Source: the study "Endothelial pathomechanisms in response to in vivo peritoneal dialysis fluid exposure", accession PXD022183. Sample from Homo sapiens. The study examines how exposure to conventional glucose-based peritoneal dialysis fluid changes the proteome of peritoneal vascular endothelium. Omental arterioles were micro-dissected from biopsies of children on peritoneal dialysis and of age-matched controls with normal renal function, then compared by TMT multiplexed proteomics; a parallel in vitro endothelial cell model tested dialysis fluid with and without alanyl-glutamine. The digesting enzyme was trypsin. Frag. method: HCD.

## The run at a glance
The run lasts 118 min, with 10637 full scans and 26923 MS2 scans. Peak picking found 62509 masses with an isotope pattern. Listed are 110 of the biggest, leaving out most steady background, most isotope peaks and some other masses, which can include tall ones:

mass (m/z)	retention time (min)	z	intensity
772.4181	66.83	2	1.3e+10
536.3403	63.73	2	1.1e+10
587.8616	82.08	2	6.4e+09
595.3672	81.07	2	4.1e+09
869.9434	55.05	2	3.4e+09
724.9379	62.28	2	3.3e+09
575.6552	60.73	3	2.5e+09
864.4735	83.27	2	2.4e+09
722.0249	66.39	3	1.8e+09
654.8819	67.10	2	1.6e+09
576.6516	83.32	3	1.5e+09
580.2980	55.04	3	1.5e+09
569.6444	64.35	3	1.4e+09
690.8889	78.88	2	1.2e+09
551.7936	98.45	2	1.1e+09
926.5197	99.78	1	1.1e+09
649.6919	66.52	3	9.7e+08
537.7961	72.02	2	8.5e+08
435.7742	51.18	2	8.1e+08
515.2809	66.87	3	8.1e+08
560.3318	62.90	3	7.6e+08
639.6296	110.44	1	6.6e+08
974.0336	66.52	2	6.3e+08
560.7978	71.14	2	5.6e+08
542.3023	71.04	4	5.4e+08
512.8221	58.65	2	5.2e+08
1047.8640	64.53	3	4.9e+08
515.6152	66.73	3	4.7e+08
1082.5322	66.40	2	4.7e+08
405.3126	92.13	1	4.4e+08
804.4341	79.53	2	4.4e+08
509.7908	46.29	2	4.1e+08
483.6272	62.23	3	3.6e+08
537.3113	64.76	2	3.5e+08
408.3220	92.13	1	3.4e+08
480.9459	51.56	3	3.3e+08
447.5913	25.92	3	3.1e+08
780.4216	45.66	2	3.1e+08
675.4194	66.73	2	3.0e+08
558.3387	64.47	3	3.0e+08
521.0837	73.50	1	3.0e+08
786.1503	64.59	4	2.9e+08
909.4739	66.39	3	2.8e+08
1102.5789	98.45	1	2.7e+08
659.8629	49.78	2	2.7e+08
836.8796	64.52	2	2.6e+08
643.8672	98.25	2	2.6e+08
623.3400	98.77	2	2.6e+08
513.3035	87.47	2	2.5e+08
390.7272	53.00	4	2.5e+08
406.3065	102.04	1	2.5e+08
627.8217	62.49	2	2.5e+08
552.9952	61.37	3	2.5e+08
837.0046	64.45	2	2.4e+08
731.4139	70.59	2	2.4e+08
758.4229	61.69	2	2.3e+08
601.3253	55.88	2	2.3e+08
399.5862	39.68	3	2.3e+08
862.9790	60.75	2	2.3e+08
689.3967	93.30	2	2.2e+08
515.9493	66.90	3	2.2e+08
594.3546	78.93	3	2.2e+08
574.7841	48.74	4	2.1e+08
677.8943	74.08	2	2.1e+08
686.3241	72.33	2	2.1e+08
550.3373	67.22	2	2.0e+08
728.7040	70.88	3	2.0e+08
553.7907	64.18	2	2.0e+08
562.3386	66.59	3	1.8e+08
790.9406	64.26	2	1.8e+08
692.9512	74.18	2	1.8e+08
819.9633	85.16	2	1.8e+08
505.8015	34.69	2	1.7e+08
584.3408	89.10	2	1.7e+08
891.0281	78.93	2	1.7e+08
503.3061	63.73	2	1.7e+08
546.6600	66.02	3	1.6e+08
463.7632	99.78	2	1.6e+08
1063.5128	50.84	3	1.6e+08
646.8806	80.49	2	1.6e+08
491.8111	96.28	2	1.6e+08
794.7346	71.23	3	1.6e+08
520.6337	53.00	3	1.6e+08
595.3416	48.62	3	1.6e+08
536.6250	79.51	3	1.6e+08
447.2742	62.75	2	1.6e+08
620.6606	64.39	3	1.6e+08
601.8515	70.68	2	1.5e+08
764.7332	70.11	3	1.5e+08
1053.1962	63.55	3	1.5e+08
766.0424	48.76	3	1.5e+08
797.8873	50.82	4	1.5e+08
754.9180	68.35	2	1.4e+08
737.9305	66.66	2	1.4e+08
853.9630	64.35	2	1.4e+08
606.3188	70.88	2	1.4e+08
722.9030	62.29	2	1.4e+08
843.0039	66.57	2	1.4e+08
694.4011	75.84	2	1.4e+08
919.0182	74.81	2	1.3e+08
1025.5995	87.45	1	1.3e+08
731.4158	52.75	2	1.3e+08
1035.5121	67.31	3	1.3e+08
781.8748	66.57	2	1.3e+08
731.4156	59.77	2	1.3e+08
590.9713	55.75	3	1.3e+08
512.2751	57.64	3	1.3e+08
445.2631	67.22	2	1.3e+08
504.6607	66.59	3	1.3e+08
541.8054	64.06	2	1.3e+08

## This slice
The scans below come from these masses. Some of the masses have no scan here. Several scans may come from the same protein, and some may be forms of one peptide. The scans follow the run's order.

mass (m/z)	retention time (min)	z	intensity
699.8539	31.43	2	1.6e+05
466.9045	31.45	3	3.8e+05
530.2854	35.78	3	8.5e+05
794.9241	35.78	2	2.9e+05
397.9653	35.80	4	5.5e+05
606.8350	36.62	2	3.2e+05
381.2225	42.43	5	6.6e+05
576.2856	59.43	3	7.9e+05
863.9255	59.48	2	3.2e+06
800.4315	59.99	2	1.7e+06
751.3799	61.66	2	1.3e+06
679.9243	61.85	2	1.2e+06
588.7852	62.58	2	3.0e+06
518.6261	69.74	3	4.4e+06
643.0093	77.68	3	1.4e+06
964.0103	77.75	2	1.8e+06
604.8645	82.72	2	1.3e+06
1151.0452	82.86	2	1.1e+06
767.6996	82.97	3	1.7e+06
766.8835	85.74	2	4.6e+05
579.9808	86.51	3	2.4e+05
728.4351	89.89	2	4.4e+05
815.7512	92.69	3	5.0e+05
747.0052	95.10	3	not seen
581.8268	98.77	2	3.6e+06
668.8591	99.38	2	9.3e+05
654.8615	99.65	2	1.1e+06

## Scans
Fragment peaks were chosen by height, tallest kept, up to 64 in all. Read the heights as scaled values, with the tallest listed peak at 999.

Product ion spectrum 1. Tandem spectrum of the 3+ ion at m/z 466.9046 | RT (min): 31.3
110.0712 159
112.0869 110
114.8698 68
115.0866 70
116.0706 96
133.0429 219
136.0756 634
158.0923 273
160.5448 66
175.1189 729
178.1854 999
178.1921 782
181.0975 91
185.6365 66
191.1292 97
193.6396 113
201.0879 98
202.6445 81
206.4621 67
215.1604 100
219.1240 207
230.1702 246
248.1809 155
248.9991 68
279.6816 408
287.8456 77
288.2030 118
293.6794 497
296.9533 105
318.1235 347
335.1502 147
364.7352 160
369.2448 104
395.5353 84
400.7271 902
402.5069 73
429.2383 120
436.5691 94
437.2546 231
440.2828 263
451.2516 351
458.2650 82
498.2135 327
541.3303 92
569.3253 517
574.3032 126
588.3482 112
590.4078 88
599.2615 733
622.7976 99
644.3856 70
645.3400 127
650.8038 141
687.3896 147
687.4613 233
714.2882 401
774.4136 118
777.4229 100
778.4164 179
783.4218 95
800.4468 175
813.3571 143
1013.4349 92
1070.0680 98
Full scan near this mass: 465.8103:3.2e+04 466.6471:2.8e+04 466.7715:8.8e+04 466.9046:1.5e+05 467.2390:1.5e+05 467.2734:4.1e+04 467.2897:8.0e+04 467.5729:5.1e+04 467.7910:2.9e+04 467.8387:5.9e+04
Rank 1: [TMT6plex]-RAEVDTYC[Carbamidomethyl]R (confidence 99%)
Peak annotations: 400.7271 = b5^2 | 599.2615 = y4 | 175.1189 = y1 | 136.0756 = Y immonium | 569.3253 = b3-17 | 293.6794 = b3^2 | 714.2882 = y5 | 451.2516 = b6^2 | 318.1235 = y2-17 | 498.2135 = y3 | 158.0923 = y1-17 | 440.2828 = b2-17 | 230.1702 = tag ion | 133.0429 = C(cam) immonium | 800.4468 = b5 | 335.1502 = y2 | 813.3571 = y6 | 193.6396 = b1^2 | 112.0869 = R-17 immonium | 201.0879 = internal AE | 783.4218 = b5-17 | 1013.4349 = y8

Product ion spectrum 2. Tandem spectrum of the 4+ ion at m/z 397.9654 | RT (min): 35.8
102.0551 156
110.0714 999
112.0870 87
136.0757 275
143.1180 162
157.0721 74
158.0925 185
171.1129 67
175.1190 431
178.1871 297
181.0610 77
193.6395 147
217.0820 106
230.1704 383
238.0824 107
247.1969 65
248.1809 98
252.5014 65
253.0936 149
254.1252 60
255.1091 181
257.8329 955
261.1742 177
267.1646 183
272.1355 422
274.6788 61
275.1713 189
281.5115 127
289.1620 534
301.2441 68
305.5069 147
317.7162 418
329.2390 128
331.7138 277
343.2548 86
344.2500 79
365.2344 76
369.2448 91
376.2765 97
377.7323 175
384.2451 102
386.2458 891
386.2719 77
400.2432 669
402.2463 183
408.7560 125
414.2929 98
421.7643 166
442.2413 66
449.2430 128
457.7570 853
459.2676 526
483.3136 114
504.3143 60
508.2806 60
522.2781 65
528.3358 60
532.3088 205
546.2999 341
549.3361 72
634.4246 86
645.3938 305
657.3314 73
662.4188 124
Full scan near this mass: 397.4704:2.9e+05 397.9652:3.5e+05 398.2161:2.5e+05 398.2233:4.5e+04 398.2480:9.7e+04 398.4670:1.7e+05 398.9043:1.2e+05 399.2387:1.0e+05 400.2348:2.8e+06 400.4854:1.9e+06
Rank 1: [TMT6plex]-RYLHDESGLNR (confidence 99%)
Peak annotations: 110.0714 = H immonium | 457.7570 = b5^2 | 400.2432 = b4^2 | 289.1620 = y2 | 459.2676 = y4 | 175.1190 = y1 | 272.1355 = y2-17 | 230.1704 = tag ion | 546.2999 = y5 | 645.3938 = b3-17 | 331.7138 = b3^2 | 136.0757 = Y immonium | 532.3088 = b2-17 | 275.1713 = b2^2 | 158.0925 = y1-17 | 267.1646 = b4^3 | 402.2463 = y3 | 143.1180 = internal GL-28 | 102.0551 = E immonium | 253.0936 = internal HD | 193.6395 = b1^2 | 305.5069 = b5^3 | 449.2430 = b5-17^2 | 662.4188 = b3 | 217.0820 = internal ES | 112.0870 = R-17 immonium | 634.4246 = a3 | 386.2719 = b1 | 657.3314 = y6-18 | 549.3361 = b2 | 171.1129 = internal GL | 442.2413 = y4-17 | 522.2781 = b6^2

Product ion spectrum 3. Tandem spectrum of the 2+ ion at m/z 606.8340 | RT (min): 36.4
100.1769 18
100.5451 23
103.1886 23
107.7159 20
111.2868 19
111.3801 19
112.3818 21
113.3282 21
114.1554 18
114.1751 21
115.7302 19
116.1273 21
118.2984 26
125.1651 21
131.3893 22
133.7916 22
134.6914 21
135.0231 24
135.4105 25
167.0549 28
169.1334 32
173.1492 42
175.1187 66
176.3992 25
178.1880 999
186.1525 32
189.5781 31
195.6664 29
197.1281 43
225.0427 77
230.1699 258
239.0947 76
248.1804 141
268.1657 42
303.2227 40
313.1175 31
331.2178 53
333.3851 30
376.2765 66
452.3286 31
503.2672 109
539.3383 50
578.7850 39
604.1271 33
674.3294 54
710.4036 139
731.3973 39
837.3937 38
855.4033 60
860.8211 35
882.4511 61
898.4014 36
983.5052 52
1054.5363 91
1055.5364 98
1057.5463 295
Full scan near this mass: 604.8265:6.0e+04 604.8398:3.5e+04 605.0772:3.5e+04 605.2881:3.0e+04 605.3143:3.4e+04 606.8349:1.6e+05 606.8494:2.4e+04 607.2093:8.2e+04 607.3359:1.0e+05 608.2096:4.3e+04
Rank 1: [TMT6plex]-TGDGNYK[TMT6plex] (confidence 90%)
Peak annotations: 230.1699 = tag ion | 710.4036 = y4 | 503.2672 = b3 | 376.2765 = y1 | 882.4511 = y6 | 674.3294 = b5 | 331.2178 = b1 | 539.3383 = y2 | 303.2227 = a1 | 837.3937 = b6

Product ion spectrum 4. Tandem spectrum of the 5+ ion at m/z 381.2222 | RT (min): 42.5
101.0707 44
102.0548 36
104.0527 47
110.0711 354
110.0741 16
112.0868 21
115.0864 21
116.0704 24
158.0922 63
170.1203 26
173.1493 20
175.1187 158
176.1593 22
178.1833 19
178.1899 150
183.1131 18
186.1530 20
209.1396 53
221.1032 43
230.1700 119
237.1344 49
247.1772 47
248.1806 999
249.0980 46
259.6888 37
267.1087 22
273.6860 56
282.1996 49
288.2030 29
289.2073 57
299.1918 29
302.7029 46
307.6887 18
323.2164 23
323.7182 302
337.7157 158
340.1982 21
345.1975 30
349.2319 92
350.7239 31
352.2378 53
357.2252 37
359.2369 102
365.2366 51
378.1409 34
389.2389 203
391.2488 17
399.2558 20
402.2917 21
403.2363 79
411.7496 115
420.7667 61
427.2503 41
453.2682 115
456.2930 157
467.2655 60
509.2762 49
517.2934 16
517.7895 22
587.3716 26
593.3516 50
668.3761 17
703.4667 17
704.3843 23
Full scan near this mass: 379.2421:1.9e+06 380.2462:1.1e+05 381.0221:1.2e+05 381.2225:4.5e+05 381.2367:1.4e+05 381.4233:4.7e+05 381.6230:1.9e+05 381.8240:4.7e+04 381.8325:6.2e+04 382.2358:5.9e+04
Rank 1: unassigned

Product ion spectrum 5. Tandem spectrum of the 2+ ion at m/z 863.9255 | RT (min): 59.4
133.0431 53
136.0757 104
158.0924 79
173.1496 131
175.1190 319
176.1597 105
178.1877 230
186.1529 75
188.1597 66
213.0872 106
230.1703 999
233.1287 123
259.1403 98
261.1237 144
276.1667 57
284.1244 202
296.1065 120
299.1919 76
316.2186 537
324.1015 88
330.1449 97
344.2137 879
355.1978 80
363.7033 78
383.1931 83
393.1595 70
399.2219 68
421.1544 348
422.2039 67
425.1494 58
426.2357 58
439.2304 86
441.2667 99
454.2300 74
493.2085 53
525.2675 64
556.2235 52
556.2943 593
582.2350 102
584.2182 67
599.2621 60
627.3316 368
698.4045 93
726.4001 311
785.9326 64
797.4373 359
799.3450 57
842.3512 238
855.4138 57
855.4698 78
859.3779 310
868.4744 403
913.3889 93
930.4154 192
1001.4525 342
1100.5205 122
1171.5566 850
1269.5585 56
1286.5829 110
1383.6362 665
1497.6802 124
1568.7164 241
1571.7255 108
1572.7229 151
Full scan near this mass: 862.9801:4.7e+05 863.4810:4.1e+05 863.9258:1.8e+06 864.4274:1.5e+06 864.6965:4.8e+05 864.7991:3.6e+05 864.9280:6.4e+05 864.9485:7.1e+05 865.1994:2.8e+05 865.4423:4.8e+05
Rank 1: [TMT6plex]-NPDAVAAPYC[Carbamidomethyl]YTR (confidence 99%)
Peak annotations: 230.1703 = tag ion | 344.2137 = b1 | 1171.5566 = y10 | 1383.6362 = y12 | 556.2943 = b3 | 316.2186 = a1 | 868.4744 = b7 | 627.3316 = b4 | 797.4373 = b6 | 421.1544 = internal PYC[Carbamidomethyl] | 1001.4525 = y8 | 175.1190 = y1 | 726.4001 = b5 | 859.3779 = y6 | 842.3512 = y6-17 | 284.1244 = internal PDA | 930.4154 = y7 | 261.1237 = internal PY | 233.1287 = internal PY-28 | 1100.5205 = y9 | 296.1065 = internal YC[Carbamidomethyl]-28 | 1286.5829 = y11 | 213.0872 = internal PD | 136.0757 = Y immonium | 582.2350 = y4-17 | 441.2667 = b2 | 259.1403 = y2-17 | 913.3889 = y7-17 | 698.4045 = a5 | 324.1015 = internal YC[Carbamidomethyl] | 439.2304 = y3 | 383.1931 = internal PDAV | 158.0924 = y1-17 | 454.2300 = internal PDAVA | 584.2182 = internal PYC[Carbamidomethyl]Y | 422.2039 = y3-17 | 525.2675 = internal PDAVAA | 599.2621 = y4 | 425.1494 = internal C[Carbamidomethyl]YT | 276.1667 = y2 | 855.4138 = parent-17^2 | 1269.5585 = y11-17 | 133.0431 = C(cam) immonium

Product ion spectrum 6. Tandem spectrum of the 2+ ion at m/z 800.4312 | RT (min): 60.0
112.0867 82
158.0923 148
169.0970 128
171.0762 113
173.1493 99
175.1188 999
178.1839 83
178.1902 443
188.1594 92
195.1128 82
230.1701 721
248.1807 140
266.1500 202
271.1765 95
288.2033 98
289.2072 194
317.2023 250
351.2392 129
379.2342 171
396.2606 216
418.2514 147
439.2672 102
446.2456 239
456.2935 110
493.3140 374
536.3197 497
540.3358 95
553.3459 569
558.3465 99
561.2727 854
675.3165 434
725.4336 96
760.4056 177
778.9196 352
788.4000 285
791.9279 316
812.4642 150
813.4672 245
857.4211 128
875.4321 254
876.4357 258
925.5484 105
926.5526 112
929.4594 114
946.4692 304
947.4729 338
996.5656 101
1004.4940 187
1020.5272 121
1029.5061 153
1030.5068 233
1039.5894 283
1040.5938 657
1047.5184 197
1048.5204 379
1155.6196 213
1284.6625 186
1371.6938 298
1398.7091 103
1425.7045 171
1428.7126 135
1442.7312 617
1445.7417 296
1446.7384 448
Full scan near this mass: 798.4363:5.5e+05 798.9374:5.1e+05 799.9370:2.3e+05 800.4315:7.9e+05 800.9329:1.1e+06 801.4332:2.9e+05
Rank 1: [TMT6plex]-SEDNLSATPPALR (confidence 99%)
Peak annotations: 175.1188 = y1 | 561.2727 = b3 | 230.1701 = tag ion | 553.3459 = y5 | 536.3197 = y5-17 | 675.3165 = b4 | 947.4729 = b7 iso1 | 946.4692 = b7 | 788.4000 = b5 | 1039.5894 = y10 | 876.4357 = b6 iso1 | 875.4321 = b6 | 317.2023 = b1 | 446.2456 = b2 | 266.1500 = internal PPA | 1047.5184 = b8 | 289.2072 = a1 | 760.4056 = a5 | 379.2342 = internal PPAL | 1029.5061 = b8-18 | 812.4642 = y8 | 158.0923 = y1-17 | 418.2514 = a2 | 169.0970 = internal PA | 857.4211 = b6-18 | 926.5526 = y9 iso1 | 456.2935 = y4 | 925.5484 = y9 | 439.2672 = y4-17 | 288.2033 = y2 | 725.4336 = y7 | 271.1765 = y2-17 | 112.0867 = R-17 immonium | 195.1128 = internal PP

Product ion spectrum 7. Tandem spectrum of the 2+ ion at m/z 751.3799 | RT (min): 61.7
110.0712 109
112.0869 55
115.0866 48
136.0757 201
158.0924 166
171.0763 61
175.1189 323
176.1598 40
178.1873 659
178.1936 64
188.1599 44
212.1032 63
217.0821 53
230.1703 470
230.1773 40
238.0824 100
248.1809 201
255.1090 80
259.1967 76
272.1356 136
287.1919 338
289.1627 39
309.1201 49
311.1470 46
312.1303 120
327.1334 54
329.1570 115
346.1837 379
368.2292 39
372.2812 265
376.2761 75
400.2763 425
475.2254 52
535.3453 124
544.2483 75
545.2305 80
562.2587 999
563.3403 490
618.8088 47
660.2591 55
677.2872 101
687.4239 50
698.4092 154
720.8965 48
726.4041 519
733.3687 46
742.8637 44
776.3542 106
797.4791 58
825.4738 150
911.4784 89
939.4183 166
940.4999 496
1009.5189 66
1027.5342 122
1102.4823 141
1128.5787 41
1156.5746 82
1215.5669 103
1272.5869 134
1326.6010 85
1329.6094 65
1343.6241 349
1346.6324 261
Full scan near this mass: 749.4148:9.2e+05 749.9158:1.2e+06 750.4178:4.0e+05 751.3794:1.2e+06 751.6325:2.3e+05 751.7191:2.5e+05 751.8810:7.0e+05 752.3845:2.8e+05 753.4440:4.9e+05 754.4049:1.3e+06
Rank 1: [TMT6plex]-GLYYVDSEGNR (confidence 99%)
Peak annotations: 562.2587 = y5 | 726.4041 = b4 | 940.4999 = b6 | 563.3403 = b3 | 230.1703 = tag ion | 400.2763 = b2 | 346.1837 = y3 | 287.1919 = b1 | 175.1189 = y1 | 372.2812 = a2 | 136.0757 = Y immonium | 939.4183 = y8 | 158.0924 = y1-17 | 698.4092 = a4 | 825.4738 = b5 | 1102.4823 = y9 | 272.1356 = y2-17 | 535.3453 = a3 | 1027.5342 = b7 | 329.1570 = y3-17 | 776.3542 = y7 | 1215.5669 = y10 | 677.2872 = y6 | 1156.5746 = b8 | 545.2305 = y5-17 | 259.1967 = a1 | 544.2483 = y5-18 | 1009.5189 = b7-18 | 797.4791 = a5 | 112.0869 = R-17 immonium | 660.2591 = y6-17 | 327.1334 = internal YY | 217.0821 = internal SE | 475.2254 = y4 | 742.8637 = parent-17^2 | 1128.5787 = a8 | 289.1627 = y2

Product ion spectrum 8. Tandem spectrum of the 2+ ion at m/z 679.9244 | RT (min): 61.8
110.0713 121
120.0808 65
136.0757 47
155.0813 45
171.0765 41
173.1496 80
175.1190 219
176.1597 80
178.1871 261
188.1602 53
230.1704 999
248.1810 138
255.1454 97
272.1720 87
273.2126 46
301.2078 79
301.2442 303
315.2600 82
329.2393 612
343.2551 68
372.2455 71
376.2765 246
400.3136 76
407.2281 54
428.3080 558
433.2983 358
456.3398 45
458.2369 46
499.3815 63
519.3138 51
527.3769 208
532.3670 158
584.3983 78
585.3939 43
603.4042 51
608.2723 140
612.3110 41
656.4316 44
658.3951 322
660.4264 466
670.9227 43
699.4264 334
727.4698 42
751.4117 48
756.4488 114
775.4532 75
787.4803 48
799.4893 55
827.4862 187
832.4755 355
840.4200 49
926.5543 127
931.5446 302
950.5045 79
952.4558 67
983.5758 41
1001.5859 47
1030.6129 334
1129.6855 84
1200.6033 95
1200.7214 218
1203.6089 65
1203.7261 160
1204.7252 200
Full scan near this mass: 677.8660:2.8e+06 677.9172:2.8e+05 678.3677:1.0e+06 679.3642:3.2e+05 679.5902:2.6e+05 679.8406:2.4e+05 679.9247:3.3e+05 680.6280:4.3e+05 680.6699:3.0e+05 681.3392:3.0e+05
Rank 1: [TMT6plex]-VVVGDGAVGK[TMT6plex] (confidence 99%)
Peak annotations: 230.1704 = tag ion | 329.2393 = b1 | 428.3080 = b2 | 660.4264 = y5 | 433.2983 = y2 | 832.4755 = y7 | 1030.6129 = y9 | 699.4264 = b5 | 301.2442 = a1 | 931.5446 = y8 | 376.2765 = y1 | 527.3769 = b3 | 827.4862 = b7 | 532.3670 = y3 | 926.5543 = b8 | 756.4488 = b6 | 584.3983 = b4 | 400.3136 = a2 | 775.4532 = y6 | 499.3815 = a3 | 799.4893 = a7 | 603.4042 = y4 | 670.9227 = parent-18^2 | 585.3939 = y4-18 | 983.5758 = b9

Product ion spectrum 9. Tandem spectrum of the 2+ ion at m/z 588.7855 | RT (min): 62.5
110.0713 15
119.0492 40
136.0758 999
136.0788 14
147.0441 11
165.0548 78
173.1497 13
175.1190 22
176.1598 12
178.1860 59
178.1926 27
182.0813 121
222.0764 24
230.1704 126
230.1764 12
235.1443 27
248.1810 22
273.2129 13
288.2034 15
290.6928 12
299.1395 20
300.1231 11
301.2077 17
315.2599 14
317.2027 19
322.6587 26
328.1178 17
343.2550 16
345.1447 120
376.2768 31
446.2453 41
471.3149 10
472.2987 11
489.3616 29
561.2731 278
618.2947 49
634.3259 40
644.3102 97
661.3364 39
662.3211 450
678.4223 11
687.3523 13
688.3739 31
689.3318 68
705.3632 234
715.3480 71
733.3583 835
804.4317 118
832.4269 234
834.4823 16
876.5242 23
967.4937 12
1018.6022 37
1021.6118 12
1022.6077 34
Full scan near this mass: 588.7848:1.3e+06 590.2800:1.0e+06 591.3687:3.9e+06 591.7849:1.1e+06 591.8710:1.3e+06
Rank 1: [TMT6plex]-SEDTAVYY (confidence 99%)
Peak annotations: 136.0758 = Y immonium | 733.3583 = b5 | 662.3211 = b4 | 561.2731 = b3 | 832.4269 = b6 | 705.3632 = a5 | 230.1704 = tag ion | 182.0813 = y1 | 345.1447 = y2 | 804.4317 = a6 | 644.3102 = b4-18 | 715.3480 = b5-18 | 446.2453 = b2 | 634.3259 = a4 | 317.2027 = b1

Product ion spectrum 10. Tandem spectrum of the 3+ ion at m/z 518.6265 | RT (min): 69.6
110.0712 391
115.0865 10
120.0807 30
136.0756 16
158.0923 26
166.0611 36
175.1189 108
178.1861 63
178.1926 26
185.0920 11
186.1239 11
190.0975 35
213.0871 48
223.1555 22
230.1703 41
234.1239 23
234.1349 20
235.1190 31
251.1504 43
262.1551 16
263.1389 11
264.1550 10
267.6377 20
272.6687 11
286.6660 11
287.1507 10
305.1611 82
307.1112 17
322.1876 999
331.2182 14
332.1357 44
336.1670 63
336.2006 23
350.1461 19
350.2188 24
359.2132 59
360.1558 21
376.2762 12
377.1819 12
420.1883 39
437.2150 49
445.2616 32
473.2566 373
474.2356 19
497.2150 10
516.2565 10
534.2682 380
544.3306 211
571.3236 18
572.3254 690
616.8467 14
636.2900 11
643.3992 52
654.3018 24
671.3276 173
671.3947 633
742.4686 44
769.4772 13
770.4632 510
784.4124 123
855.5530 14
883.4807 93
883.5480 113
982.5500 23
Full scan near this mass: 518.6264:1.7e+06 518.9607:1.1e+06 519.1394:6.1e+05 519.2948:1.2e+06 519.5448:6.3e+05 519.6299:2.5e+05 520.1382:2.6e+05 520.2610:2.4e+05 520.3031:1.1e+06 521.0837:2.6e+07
Rank 1: [TMT6plex]-ENVVVIHPDFR (confidence 99%)
Peak annotations: 322.1876 = y2 | 572.3254 = b3 | 671.3947 = b4 | 770.4632 = b5 | 110.0712 = H immonium | 534.2682 = y4 | 473.2566 = b2 | 544.3306 = a3 | 671.3276 = y5 | 784.4124 = y6 | 883.5480 = b6 | 175.1189 = y1 | 883.4807 = y7 | 305.1611 = y2-17 | 336.1670 = y5^2 | 359.2132 = b1 | 643.3992 = a4 | 437.2150 = y3 | 213.0871 = internal PD | 742.4686 = a5 | 251.1504 = internal IH | 230.1703 = tag ion | 420.1883 = y3-17 | 445.2616 = a2 | 235.1190 = internal HP | 120.0807 = F immonium | 158.0923 = y1-17 | 654.3018 = y5-17 | 350.2188 = internal VIH | 982.5500 = y8 | 223.1555 = internal IH-28 | 360.1558 = internal PDF | 267.6377 = y4^2 | 350.1461 = internal HPD | 616.8467 = b9^2 | 331.2182 = a1 | 855.5530 = a6 | 185.0920 = internal PD-28 | 497.2150 = internal HPDF | 516.2565 = y4-18

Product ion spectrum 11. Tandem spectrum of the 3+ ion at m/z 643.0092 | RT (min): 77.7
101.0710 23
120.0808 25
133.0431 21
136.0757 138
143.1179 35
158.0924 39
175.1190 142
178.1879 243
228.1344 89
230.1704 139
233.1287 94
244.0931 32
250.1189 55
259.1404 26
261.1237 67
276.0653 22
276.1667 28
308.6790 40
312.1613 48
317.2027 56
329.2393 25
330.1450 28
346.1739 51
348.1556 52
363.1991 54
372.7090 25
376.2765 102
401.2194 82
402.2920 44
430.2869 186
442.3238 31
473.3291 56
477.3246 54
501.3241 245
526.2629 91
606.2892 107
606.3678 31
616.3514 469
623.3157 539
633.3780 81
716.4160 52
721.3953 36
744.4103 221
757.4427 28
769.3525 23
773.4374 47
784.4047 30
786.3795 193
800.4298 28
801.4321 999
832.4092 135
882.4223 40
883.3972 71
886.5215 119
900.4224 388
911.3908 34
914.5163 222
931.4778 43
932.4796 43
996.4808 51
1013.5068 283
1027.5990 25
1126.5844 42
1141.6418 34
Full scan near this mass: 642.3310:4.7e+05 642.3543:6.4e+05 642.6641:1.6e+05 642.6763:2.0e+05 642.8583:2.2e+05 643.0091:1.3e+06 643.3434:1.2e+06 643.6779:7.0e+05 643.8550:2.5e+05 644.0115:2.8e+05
Rank 1: [TMT6plex]-SLADQGIINYPYSTR (confidence 99%)
Peak annotations: 801.4321 = b6 | 623.3157 = y5 | 616.3514 = b4 | 900.4224 = y7 | 1013.5068 = y8 | 501.3241 = b3 | 914.5163 = b7 | 744.4103 = b5 | 786.3795 = y6 | 430.2869 = b2 | 175.1190 = y1 | 230.1704 = tag ion | 136.0757 = Y immonium | 886.5215 = a7 | 606.2892 = y5-17 | 233.1287 = internal YP-28 | 526.2629 = y4 | 228.1344 = internal IN | 883.3972 = y7-17 | 261.1237 = internal YP | 317.2027 = b1 | 473.3291 = a3 | 363.1991 = y3 | 348.1556 = internal PYS | 716.4160 = a5 | 346.1739 = y3-17 | 996.4808 = y8-17 | 312.1613 = y5^2 | 773.4374 = a6 | 402.2920 = a2 | 1126.5844 = y9 | 158.0924 = y1-17 | 1141.6418 = b9 | 244.0931 = internal DQ | 784.4047 = b6-17 | 276.1667 = y2 | 330.1450 = internal PYS-18 | 259.1404 = y2-17 | 1027.5990 = b8 | 769.3525 = y6-17 | 101.0710 = Q immonium

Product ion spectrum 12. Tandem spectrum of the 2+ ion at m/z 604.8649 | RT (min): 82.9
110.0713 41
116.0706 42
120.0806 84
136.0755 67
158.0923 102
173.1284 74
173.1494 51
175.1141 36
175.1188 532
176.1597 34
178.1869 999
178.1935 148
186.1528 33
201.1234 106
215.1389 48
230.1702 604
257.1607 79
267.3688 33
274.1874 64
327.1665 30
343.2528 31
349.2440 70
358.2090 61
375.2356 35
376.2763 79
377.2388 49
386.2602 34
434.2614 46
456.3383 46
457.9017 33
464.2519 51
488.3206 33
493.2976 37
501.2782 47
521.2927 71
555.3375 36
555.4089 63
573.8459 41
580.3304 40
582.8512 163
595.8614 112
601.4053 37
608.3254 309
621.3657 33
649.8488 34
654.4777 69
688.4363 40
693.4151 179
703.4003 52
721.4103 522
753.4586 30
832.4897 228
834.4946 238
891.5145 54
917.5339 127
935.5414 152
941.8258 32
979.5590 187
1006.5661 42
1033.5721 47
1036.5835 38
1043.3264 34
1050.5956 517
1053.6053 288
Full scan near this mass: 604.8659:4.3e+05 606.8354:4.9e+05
Rank 1: [TMT6plex]-FGSSLITVR (confidence 99%)
Peak annotations: 230.1702 = tag ion | 175.1188 = y1 | 721.4103 = b5 | 608.3254 = b4 | 834.4946 = b6 | 832.4897 = y8 | 693.4151 = a5 | 935.5414 = b7 | 917.5339 = b7-18 | 595.8614 = parent-18^2 | 201.1234 = internal SL | 158.0923 = y1-17 | 120.0806 = F immonium | 257.1607 = y2-17 | 173.1284 = internal SL-28 | 521.2927 = b3 | 349.2440 = a1 | 274.1874 = y2 | 358.2090 = y3-17 | 703.4003 = b5-18 | 377.2388 = b1 | 215.1389 = internal IT | 434.2614 = b2 | 580.3304 = a4 | 688.4363 = y6 | 601.4053 = y5 | 493.2976 = a3 | 375.2356 = y3 | 488.3206 = y4

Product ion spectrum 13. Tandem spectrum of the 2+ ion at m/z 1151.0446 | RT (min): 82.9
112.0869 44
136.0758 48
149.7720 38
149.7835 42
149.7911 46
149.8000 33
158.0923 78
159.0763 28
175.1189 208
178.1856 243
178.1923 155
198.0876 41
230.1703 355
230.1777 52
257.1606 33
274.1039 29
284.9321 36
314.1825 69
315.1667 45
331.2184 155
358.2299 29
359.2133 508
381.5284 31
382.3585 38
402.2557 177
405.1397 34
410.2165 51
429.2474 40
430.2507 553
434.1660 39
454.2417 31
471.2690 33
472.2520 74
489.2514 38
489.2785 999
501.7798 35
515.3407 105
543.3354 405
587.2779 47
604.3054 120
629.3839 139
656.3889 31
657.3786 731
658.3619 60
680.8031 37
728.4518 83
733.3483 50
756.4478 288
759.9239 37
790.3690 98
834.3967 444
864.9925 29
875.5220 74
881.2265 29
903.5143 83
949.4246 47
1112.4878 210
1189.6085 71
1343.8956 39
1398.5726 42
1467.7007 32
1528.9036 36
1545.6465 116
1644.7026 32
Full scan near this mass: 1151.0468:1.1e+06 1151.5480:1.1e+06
Rank 1: [TMT6plex]-EALNVFGNDYDTEDGTGVR (confidence 99%)
Peak annotations: 489.2785 = y5 | 657.3786 = b4 | 430.2507 = b2 | 359.2133 = b1 | 834.3967 = y8 | 543.3354 = b3 | 230.1703 = tag ion | 756.4478 = b5 | 1112.4878 = y10 | 175.1189 = y1 | 402.2557 = a2 | 331.2184 = a1 | 629.3839 = a4 | 604.3054 = y6 | 1545.6465 = y14 | 515.3407 = a3 | 903.5143 = b6 | 728.4518 = a5 | 158.0923 = y1-17 | 875.5220 = a6 | 472.2520 = y5-17 | 1189.6085 = b9 | 314.1825 = y3-17 | 733.3483 = y7 | 136.0758 = Y immonium | 949.4246 = y9 | 587.2779 = y6-17 | 315.1667 = internal GTGV | 112.0869 = R-17 immonium | 1398.5726 = y13 | 434.1660 = internal FGND | 471.2690 = y5-18 | 257.1606 = y2-17 | 1644.7026 = y15 | 1467.7007 = b11 | 274.1039 = internal DGT | 159.0763 = internal GT

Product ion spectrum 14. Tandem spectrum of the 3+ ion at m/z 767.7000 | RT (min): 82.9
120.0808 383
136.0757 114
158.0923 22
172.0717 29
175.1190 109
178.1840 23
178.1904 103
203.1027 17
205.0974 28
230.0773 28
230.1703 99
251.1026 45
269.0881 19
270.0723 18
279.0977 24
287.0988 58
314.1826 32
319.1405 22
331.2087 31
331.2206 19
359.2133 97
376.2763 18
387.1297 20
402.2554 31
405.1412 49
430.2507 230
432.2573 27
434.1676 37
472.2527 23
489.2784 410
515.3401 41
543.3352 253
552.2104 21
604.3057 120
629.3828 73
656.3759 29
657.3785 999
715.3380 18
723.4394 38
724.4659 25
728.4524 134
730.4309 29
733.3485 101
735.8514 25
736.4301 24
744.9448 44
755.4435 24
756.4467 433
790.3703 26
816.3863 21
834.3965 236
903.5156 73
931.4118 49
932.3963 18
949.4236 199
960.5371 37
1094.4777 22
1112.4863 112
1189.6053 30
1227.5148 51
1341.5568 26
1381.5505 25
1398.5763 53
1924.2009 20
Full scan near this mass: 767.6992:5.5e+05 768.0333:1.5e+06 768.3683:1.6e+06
Same neutral mass as scan 13, at another charge and at about the same time. Recurring here: that scan's y1, y5, y6, y7, y8, y9, y10 and y13.
Rank 1: [TMT6plex]-EALNVFGNDYDTEDGTGVR (confidence 99%)
Peak annotations: 657.3785 = b4 | 756.4467 = b5 | 489.2784 = y5 | 120.0808 = F immonium | 543.3352 = b3 | 834.3965 = y8 | 430.2507 = b2 | 949.4236 = y9 | 728.4524 = a5 | 604.3057 = y6 | 136.0757 = Y immonium | 1112.4863 = y10 | 175.1190 = y1 | 733.3485 = y7 | 230.1703 = tag ion | 359.2133 = b1 | 629.3828 = a4 | 903.5156 = b6 | 287.0988 = internal GND | 1398.5763 = y13 | 1227.5148 = y11 | 931.4118 = y9-18 | 251.1026 = internal DY-28 | 515.3401 = a3 | 960.5371 = b7 | 434.1676 = internal FGND | 314.1826 = y3-17 | 331.2087 = y3 | 402.2554 = a2 | 1189.6053 = b9 | 172.0717 = internal GN | 230.0773 = internal ND | 205.0974 = internal FG | 432.2573 = y4 | 1341.5568 = y12 | 1381.5505 = y13-17 | 279.0977 = internal DY | 472.2527 = y5-17 | 319.1405 = internal FGN | 1094.4777 = y10-18 | 158.0923 = y1-17 | 816.3863 = y8-18 | 331.2206 = a1 | 715.3380 = y7-18 | 932.3963 = y9-17

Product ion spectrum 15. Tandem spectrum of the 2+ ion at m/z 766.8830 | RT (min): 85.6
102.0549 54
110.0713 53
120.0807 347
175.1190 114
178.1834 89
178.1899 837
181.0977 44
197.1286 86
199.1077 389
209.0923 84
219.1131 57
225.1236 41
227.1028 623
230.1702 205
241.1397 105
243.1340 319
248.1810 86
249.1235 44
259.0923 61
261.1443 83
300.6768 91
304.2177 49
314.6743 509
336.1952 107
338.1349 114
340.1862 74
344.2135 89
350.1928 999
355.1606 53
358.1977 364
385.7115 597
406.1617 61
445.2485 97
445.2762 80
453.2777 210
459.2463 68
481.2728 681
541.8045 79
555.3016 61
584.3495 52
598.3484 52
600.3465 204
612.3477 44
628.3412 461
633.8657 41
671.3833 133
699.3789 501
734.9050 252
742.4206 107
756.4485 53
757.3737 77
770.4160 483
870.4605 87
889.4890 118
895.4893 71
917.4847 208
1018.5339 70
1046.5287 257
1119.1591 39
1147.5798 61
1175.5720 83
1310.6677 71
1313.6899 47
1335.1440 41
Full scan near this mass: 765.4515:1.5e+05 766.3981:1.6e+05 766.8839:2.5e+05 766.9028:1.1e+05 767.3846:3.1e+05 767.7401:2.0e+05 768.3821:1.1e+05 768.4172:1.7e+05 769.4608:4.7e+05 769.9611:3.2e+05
Rank 1: [TMT6plex]-GGHFAAFEEPEL (confidence 99%)
Peak annotations: 481.2728 = b3 | 227.1028 = internal EP | 385.7115 = b6^2 | 699.3789 = b5 | 770.4160 = b6 | 628.3412 = b4 | 199.1077 = internal EP-28 | 358.1977 = y3 | 120.0807 = F immonium | 243.1340 = y2-18 | 1046.5287 = b8 | 453.2777 = a3 | 917.4847 = b7 | 230.1702 = tag ion | 600.3465 = a4 | 671.3833 = a5 | 889.4890 = a7 | 742.4206 = a6 | 344.2135 = b2 | 209.0923 = internal EP-18 | 1175.5720 = b9 | 261.1443 = y2 | 340.1862 = y3-18 | 1018.5339 = a8 | 459.2463 = b7^2 | 1147.5798 = a9 | 259.0923 = internal EE | 406.1617 = internal FEE | 219.1131 = internal FA | 102.0549 = E immonium | 110.0713 = H immonium

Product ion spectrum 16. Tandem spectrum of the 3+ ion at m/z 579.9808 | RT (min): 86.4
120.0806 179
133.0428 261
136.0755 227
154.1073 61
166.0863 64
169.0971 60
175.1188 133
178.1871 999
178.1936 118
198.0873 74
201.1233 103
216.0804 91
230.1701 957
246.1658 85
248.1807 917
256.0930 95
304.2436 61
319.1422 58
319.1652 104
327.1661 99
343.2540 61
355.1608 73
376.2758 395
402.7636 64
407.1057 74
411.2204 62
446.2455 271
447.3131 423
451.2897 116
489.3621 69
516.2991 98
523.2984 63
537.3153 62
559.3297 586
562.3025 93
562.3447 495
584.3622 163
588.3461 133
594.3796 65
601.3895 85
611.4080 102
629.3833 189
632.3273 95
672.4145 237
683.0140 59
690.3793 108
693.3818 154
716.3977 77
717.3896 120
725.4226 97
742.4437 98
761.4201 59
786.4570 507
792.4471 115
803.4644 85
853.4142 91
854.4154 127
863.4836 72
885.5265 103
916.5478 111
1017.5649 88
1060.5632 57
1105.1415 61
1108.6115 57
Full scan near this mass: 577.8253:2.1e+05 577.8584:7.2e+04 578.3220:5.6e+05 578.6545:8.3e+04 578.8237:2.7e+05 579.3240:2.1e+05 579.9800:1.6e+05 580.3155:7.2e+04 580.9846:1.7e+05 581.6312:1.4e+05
Rank 1: [TMT6plex]-TDLLNVC[Carbamidomethyl]MDAK[TMT6plex] (confidence 99%)
Peak annotations: 230.1701 = tag ion | 559.3297 = b3 | 786.4570 = b5 | 562.3447 = y3 | 447.3131 = y2 | 376.2758 = y1 | 446.2455 = b2 | 133.0428 = C(cam) immonium | 672.4145 = b4 | 693.3818 = y4 | 885.5265 = b6 | 853.4142 = y5 | 407.1057 = internal C[Carbamidomethyl]MD

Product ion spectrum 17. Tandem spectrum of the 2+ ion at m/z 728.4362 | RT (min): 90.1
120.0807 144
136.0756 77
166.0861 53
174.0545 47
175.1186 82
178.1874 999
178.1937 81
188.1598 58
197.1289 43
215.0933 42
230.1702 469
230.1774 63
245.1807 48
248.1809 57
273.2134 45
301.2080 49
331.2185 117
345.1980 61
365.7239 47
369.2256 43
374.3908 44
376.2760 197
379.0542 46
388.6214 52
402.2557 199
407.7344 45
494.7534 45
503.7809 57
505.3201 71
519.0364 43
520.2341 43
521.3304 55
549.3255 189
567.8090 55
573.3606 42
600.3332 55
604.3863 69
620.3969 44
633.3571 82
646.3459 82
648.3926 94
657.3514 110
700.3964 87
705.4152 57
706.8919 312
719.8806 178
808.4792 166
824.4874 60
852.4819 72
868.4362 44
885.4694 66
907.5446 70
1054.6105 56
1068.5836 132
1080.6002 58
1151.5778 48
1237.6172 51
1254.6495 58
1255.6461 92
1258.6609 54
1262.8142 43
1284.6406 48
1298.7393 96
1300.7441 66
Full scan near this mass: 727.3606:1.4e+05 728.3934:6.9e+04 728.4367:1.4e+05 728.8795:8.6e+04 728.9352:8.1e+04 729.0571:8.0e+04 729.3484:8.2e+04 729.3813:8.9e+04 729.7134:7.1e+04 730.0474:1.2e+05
Rank 1: [TMT6plex]-TAFVGFVEK[TMT6plex] (confidence 99%)
Peak annotations: 230.1702 = tag ion | 402.2557 = b2 | 376.2760 = y1 | 549.3255 = b3 | 808.4792 = y5 | 120.0807 = F immonium | 331.2185 = b1 | 648.3926 = b4 | 852.4819 = b6 | 505.3201 = y2 | 907.5446 = y6 | 604.3863 = y3 | 824.4874 = a6 | 1080.6002 = b8 | 705.4152 = b5 | 1054.6105 = y7 | 521.3304 = a3 | 620.3969 = a4

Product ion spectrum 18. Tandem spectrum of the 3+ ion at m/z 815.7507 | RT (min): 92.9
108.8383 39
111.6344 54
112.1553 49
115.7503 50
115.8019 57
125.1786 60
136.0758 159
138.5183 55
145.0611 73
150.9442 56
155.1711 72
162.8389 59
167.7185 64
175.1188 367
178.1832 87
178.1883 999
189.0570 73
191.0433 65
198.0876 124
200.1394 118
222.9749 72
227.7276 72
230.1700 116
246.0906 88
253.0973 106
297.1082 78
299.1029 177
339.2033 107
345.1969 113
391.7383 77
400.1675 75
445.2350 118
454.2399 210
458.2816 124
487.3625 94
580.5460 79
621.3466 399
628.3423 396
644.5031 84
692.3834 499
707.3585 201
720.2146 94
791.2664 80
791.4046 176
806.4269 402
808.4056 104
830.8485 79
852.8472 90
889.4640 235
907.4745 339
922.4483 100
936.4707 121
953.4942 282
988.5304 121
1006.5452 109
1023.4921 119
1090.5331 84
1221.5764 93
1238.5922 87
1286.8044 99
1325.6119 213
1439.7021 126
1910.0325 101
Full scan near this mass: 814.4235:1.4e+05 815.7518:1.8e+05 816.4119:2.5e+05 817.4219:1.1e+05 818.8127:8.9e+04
Rank 1: not identified

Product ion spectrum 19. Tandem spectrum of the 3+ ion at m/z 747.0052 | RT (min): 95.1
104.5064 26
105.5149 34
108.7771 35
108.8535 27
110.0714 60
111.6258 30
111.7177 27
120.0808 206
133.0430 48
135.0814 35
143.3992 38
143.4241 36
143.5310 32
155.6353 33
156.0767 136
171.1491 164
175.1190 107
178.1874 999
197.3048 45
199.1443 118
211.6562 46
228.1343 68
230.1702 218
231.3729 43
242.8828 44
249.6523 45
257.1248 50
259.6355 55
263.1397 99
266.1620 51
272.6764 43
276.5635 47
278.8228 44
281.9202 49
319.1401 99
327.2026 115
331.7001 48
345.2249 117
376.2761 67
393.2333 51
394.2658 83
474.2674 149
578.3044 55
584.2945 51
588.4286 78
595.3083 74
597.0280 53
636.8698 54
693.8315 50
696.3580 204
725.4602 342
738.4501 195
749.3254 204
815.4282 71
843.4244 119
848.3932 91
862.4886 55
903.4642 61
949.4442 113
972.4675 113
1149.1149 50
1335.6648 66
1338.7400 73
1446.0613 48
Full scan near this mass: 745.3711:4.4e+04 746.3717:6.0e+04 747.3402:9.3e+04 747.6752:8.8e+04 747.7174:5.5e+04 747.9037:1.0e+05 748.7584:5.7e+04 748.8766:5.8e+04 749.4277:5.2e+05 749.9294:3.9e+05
Rank 1: [TMT6plex]-FW[Dioxidation]TFETGC[Carbamidomethyl]TVC[Carbamidomethyl]DEGLR (confidence 90%)
Peak annotations: 230.1702 = tag ion | 120.0808 = F immonium | 749.3254 = y6 | 696.3580 = b3 | 474.2674 = y4 | 843.4244 = b4 | 345.2249 = y3 | 972.4675 = b5 | 949.4442 = y8 | 175.1190 = y1 | 848.3932 = y7 | 595.3083 = b2 | 815.4282 = a4 | 133.0430 = C(cam) immonium

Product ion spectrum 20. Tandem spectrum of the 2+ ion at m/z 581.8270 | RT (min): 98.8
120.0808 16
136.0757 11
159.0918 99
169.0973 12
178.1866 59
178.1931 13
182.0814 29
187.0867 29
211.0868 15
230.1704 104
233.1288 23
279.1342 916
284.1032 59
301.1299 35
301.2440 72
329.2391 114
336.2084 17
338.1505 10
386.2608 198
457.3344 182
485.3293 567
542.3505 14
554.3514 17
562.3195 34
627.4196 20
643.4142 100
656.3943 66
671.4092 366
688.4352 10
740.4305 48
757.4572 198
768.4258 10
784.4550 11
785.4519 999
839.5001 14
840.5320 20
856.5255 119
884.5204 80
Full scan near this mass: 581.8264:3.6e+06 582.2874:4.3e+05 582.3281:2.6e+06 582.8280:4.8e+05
Rank 1: [TMT6plex]-VGVWNVPY (confidence 99%)
Peak annotations: 785.4519 = b5 | 279.1342 = y2 | 485.3293 = b3 | 671.4092 = b4 | 757.4572 = a5 | 386.2608 = b2 | 457.3344 = a3 | 856.5255 = a6 | 329.2391 = b1 | 230.1704 = tag ion | 643.4142 = a4 | 159.0918 = W immonium | 884.5204 = b6 | 301.2440 = a1 | 301.1299 = internal WN | 182.0814 = y1 | 136.0757 = Y immonium | 768.4258 = b5-17

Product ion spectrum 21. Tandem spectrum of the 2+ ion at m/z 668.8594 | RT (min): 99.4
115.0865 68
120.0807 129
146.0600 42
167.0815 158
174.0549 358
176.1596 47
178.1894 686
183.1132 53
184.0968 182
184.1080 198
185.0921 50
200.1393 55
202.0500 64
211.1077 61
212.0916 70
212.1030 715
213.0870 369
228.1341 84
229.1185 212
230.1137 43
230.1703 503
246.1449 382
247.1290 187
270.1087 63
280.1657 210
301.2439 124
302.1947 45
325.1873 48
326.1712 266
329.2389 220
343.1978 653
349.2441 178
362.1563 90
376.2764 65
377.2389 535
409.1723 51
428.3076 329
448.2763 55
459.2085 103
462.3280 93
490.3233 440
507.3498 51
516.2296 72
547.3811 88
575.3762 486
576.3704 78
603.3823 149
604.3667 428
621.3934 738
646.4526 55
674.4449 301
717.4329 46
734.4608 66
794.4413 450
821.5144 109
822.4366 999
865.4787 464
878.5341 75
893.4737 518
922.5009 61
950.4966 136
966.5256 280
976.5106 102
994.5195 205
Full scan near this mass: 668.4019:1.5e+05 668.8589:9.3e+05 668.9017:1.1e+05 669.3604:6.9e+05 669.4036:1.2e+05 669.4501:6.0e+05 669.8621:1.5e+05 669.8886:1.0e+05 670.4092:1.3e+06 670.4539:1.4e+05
Rank 1: [TMT6plex]-FLNW[Dioxidation]ATPNL (confidence 90%)
Peak annotations: 822.4366 = b4 | 343.1978 = y3 | 377.2389 = b1 | 893.4737 = b5 | 230.1703 = tag ion | 865.4787 = a5 | 794.4413 = a4 | 490.3233 = b2 | 604.3667 = b3 | 246.1449 = y2 | 966.5256 = a6 | 326.1712 = y3-17 | 229.1185 = y2-17 | 994.5195 = b6 | 349.2441 = a1 | 120.0807 = F immonium | 976.5106 = b6-18 | 462.3280 = a2 | 228.1341 = y2-18 | 576.3704 = a3 | 325.1873 = y3-18

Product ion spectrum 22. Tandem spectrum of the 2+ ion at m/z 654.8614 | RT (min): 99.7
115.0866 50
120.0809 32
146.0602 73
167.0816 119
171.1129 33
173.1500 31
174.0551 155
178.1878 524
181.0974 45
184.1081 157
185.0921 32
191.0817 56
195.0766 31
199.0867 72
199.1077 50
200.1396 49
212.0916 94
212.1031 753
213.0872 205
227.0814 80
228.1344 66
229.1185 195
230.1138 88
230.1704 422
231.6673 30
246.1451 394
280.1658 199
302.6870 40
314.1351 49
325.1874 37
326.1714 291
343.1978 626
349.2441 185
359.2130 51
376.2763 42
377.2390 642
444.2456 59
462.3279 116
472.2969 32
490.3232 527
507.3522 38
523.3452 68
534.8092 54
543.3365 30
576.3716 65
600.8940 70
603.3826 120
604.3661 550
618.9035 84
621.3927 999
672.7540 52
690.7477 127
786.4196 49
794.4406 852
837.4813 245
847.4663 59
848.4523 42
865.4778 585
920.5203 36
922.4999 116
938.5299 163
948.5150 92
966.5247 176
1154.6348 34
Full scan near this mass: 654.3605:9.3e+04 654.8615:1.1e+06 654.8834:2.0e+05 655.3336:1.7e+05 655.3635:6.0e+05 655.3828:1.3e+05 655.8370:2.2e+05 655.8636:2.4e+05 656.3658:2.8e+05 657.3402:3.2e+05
Compared with scan 21, the neutral mass is about 28.00 Da lighter. The peaks in common include that scan's b1, b2, b3, y2 and y3. Shifted by that mass: scan 21's b4 to 794.4406, b5 to 865.4778, b6 to 966.5247.
Rank 1: [TMT6plex]-FLNW[Trp->Kynurenin]ATPNL (confidence 90%)
Peak annotations: 794.4406 = b4 | 212.1031 = internal PN | 377.2390 = b1 | 343.1978 = y3 | 865.4778 = b5 | 604.3661 = b3 | 490.3232 = b2 | 230.1704 = tag ion | 246.1451 = y2 | 326.1714 = y3-17 | 837.4813 = a5 | 229.1185 = y2-17 | 349.2441 = a1 | 966.5247 = b6 | 938.5299 = a6 | 184.1081 = internal PN-28 | 462.3279 = a2 | 948.5150 = b6-18 | 228.1344 = y2-18 | 576.3716 = a3 | 847.4663 = b5-18 | 444.2456 = y4 | 199.1077 = internal TP | 181.0974 = internal TP-18 | 848.4523 = b5-17 | 325.1874 = y3-18 | 171.1129 = internal TP-28 | 120.0809 = F immonium

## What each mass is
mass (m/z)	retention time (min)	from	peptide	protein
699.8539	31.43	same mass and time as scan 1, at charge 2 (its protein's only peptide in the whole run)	[TMT6plex]-RAEVDTYC[Carbamidomethyl]R	HLA-DRB4 (rests on one peptide)
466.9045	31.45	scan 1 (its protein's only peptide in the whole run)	[TMT6plex]-RAEVDTYC[Carbamidomethyl]R	HLA-DRB4 (rests on one peptide)
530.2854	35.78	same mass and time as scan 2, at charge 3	[TMT6plex]-RYLHDESGLNR	SEPTIN2
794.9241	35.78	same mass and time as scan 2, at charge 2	[TMT6plex]-RYLHDESGLNR	SEPTIN2
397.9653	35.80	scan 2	[TMT6plex]-RYLHDESGLNR	SEPTIN2
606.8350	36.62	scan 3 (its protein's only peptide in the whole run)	[TMT6plex]-TGDGNYK[TMT6plex]	SCD (rests on one peptide)
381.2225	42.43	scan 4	not assigned	-
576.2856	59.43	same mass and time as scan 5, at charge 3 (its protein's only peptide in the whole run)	[TMT6plex]-NPDAVAAPYC[Carbamidomethyl]YTR	LPA (rests on one peptide)
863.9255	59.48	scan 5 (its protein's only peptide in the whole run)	[TMT6plex]-NPDAVAAPYC[Carbamidomethyl]YTR	LPA (rests on one peptide)
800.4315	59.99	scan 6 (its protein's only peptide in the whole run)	[TMT6plex]-SEDNLSATPPALR	GIMAP5 (rests on one peptide)
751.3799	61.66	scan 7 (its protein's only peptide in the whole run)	[TMT6plex]-GLYYVDSEGNR	PSMB5 (rests on one peptide)
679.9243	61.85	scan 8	[TMT6plex]-VVVGDGAVGK[TMT6plex]	RAC1 (or a close relative)
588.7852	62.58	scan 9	[TMT6plex]-SEDTAVYY	IGHV1-3 (or a close relative)
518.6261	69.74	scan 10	[TMT6plex]-ENVVVIHPDFR	VWA8
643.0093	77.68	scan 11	[TMT6plex]-SLADQGIINYPYSTR	VWA8
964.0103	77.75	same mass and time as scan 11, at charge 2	[TMT6plex]-SLADQGIINYPYSTR	VWA8
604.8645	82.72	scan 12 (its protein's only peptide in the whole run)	[TMT6plex]-FGSSLITVR	GPLD1 (rests on one peptide)
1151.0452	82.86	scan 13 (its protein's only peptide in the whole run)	[TMT6plex]-EALNVFGNDYDTEDGTGVR	GALE (rests on one peptide)
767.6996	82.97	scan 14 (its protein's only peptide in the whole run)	[TMT6plex]-EALNVFGNDYDTEDGTGVR	GALE (rests on one peptide)
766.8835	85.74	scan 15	[TMT6plex]-GGHFAAFEEPEL	EPHX1
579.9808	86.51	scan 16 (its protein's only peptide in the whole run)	[TMT6plex]-TDLLNVC[Carbamidomethyl]MDAK[TMT6plex]	FOLR2 (rests on one peptide)
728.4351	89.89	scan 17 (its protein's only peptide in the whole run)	[TMT6plex]-TAFVGFVEK[TMT6plex]	EBF1 (rests on one peptide)
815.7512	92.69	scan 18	not assigned	-
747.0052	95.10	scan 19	[TMT6plex]-FW[Dioxidation]TFETGC[Carbamidomethyl]TVC[Carbamidomethyl]DEGLR	PLOD1
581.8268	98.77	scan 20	[TMT6plex]-VGVWNVPY	PLOD1 (or a close relative)
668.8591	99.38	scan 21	[TMT6plex]-FLNW[Dioxidation]ATPNL	SLC25A20
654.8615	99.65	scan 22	[TMT6plex]-FLNW[Trp->Kynurenin]ATPNL	SLC25A20

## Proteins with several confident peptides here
- Scans 10 and 11: 2 peptides of von Willebrand factor A domain-containing protein 8 (VWA8, A3KMH1). These scans cover residues 888-898 and 964-978 of its 1905 residues.
- Scans 19 and 20: 2 peptides of Procollagen-lysine,2-oxoglutarate 5-dioxygenase 1 (PLOD1, Q02809). These scans cover residues 260-275 and 443-450 of its 727 residues. 1 of the peptides could also come from a close relative.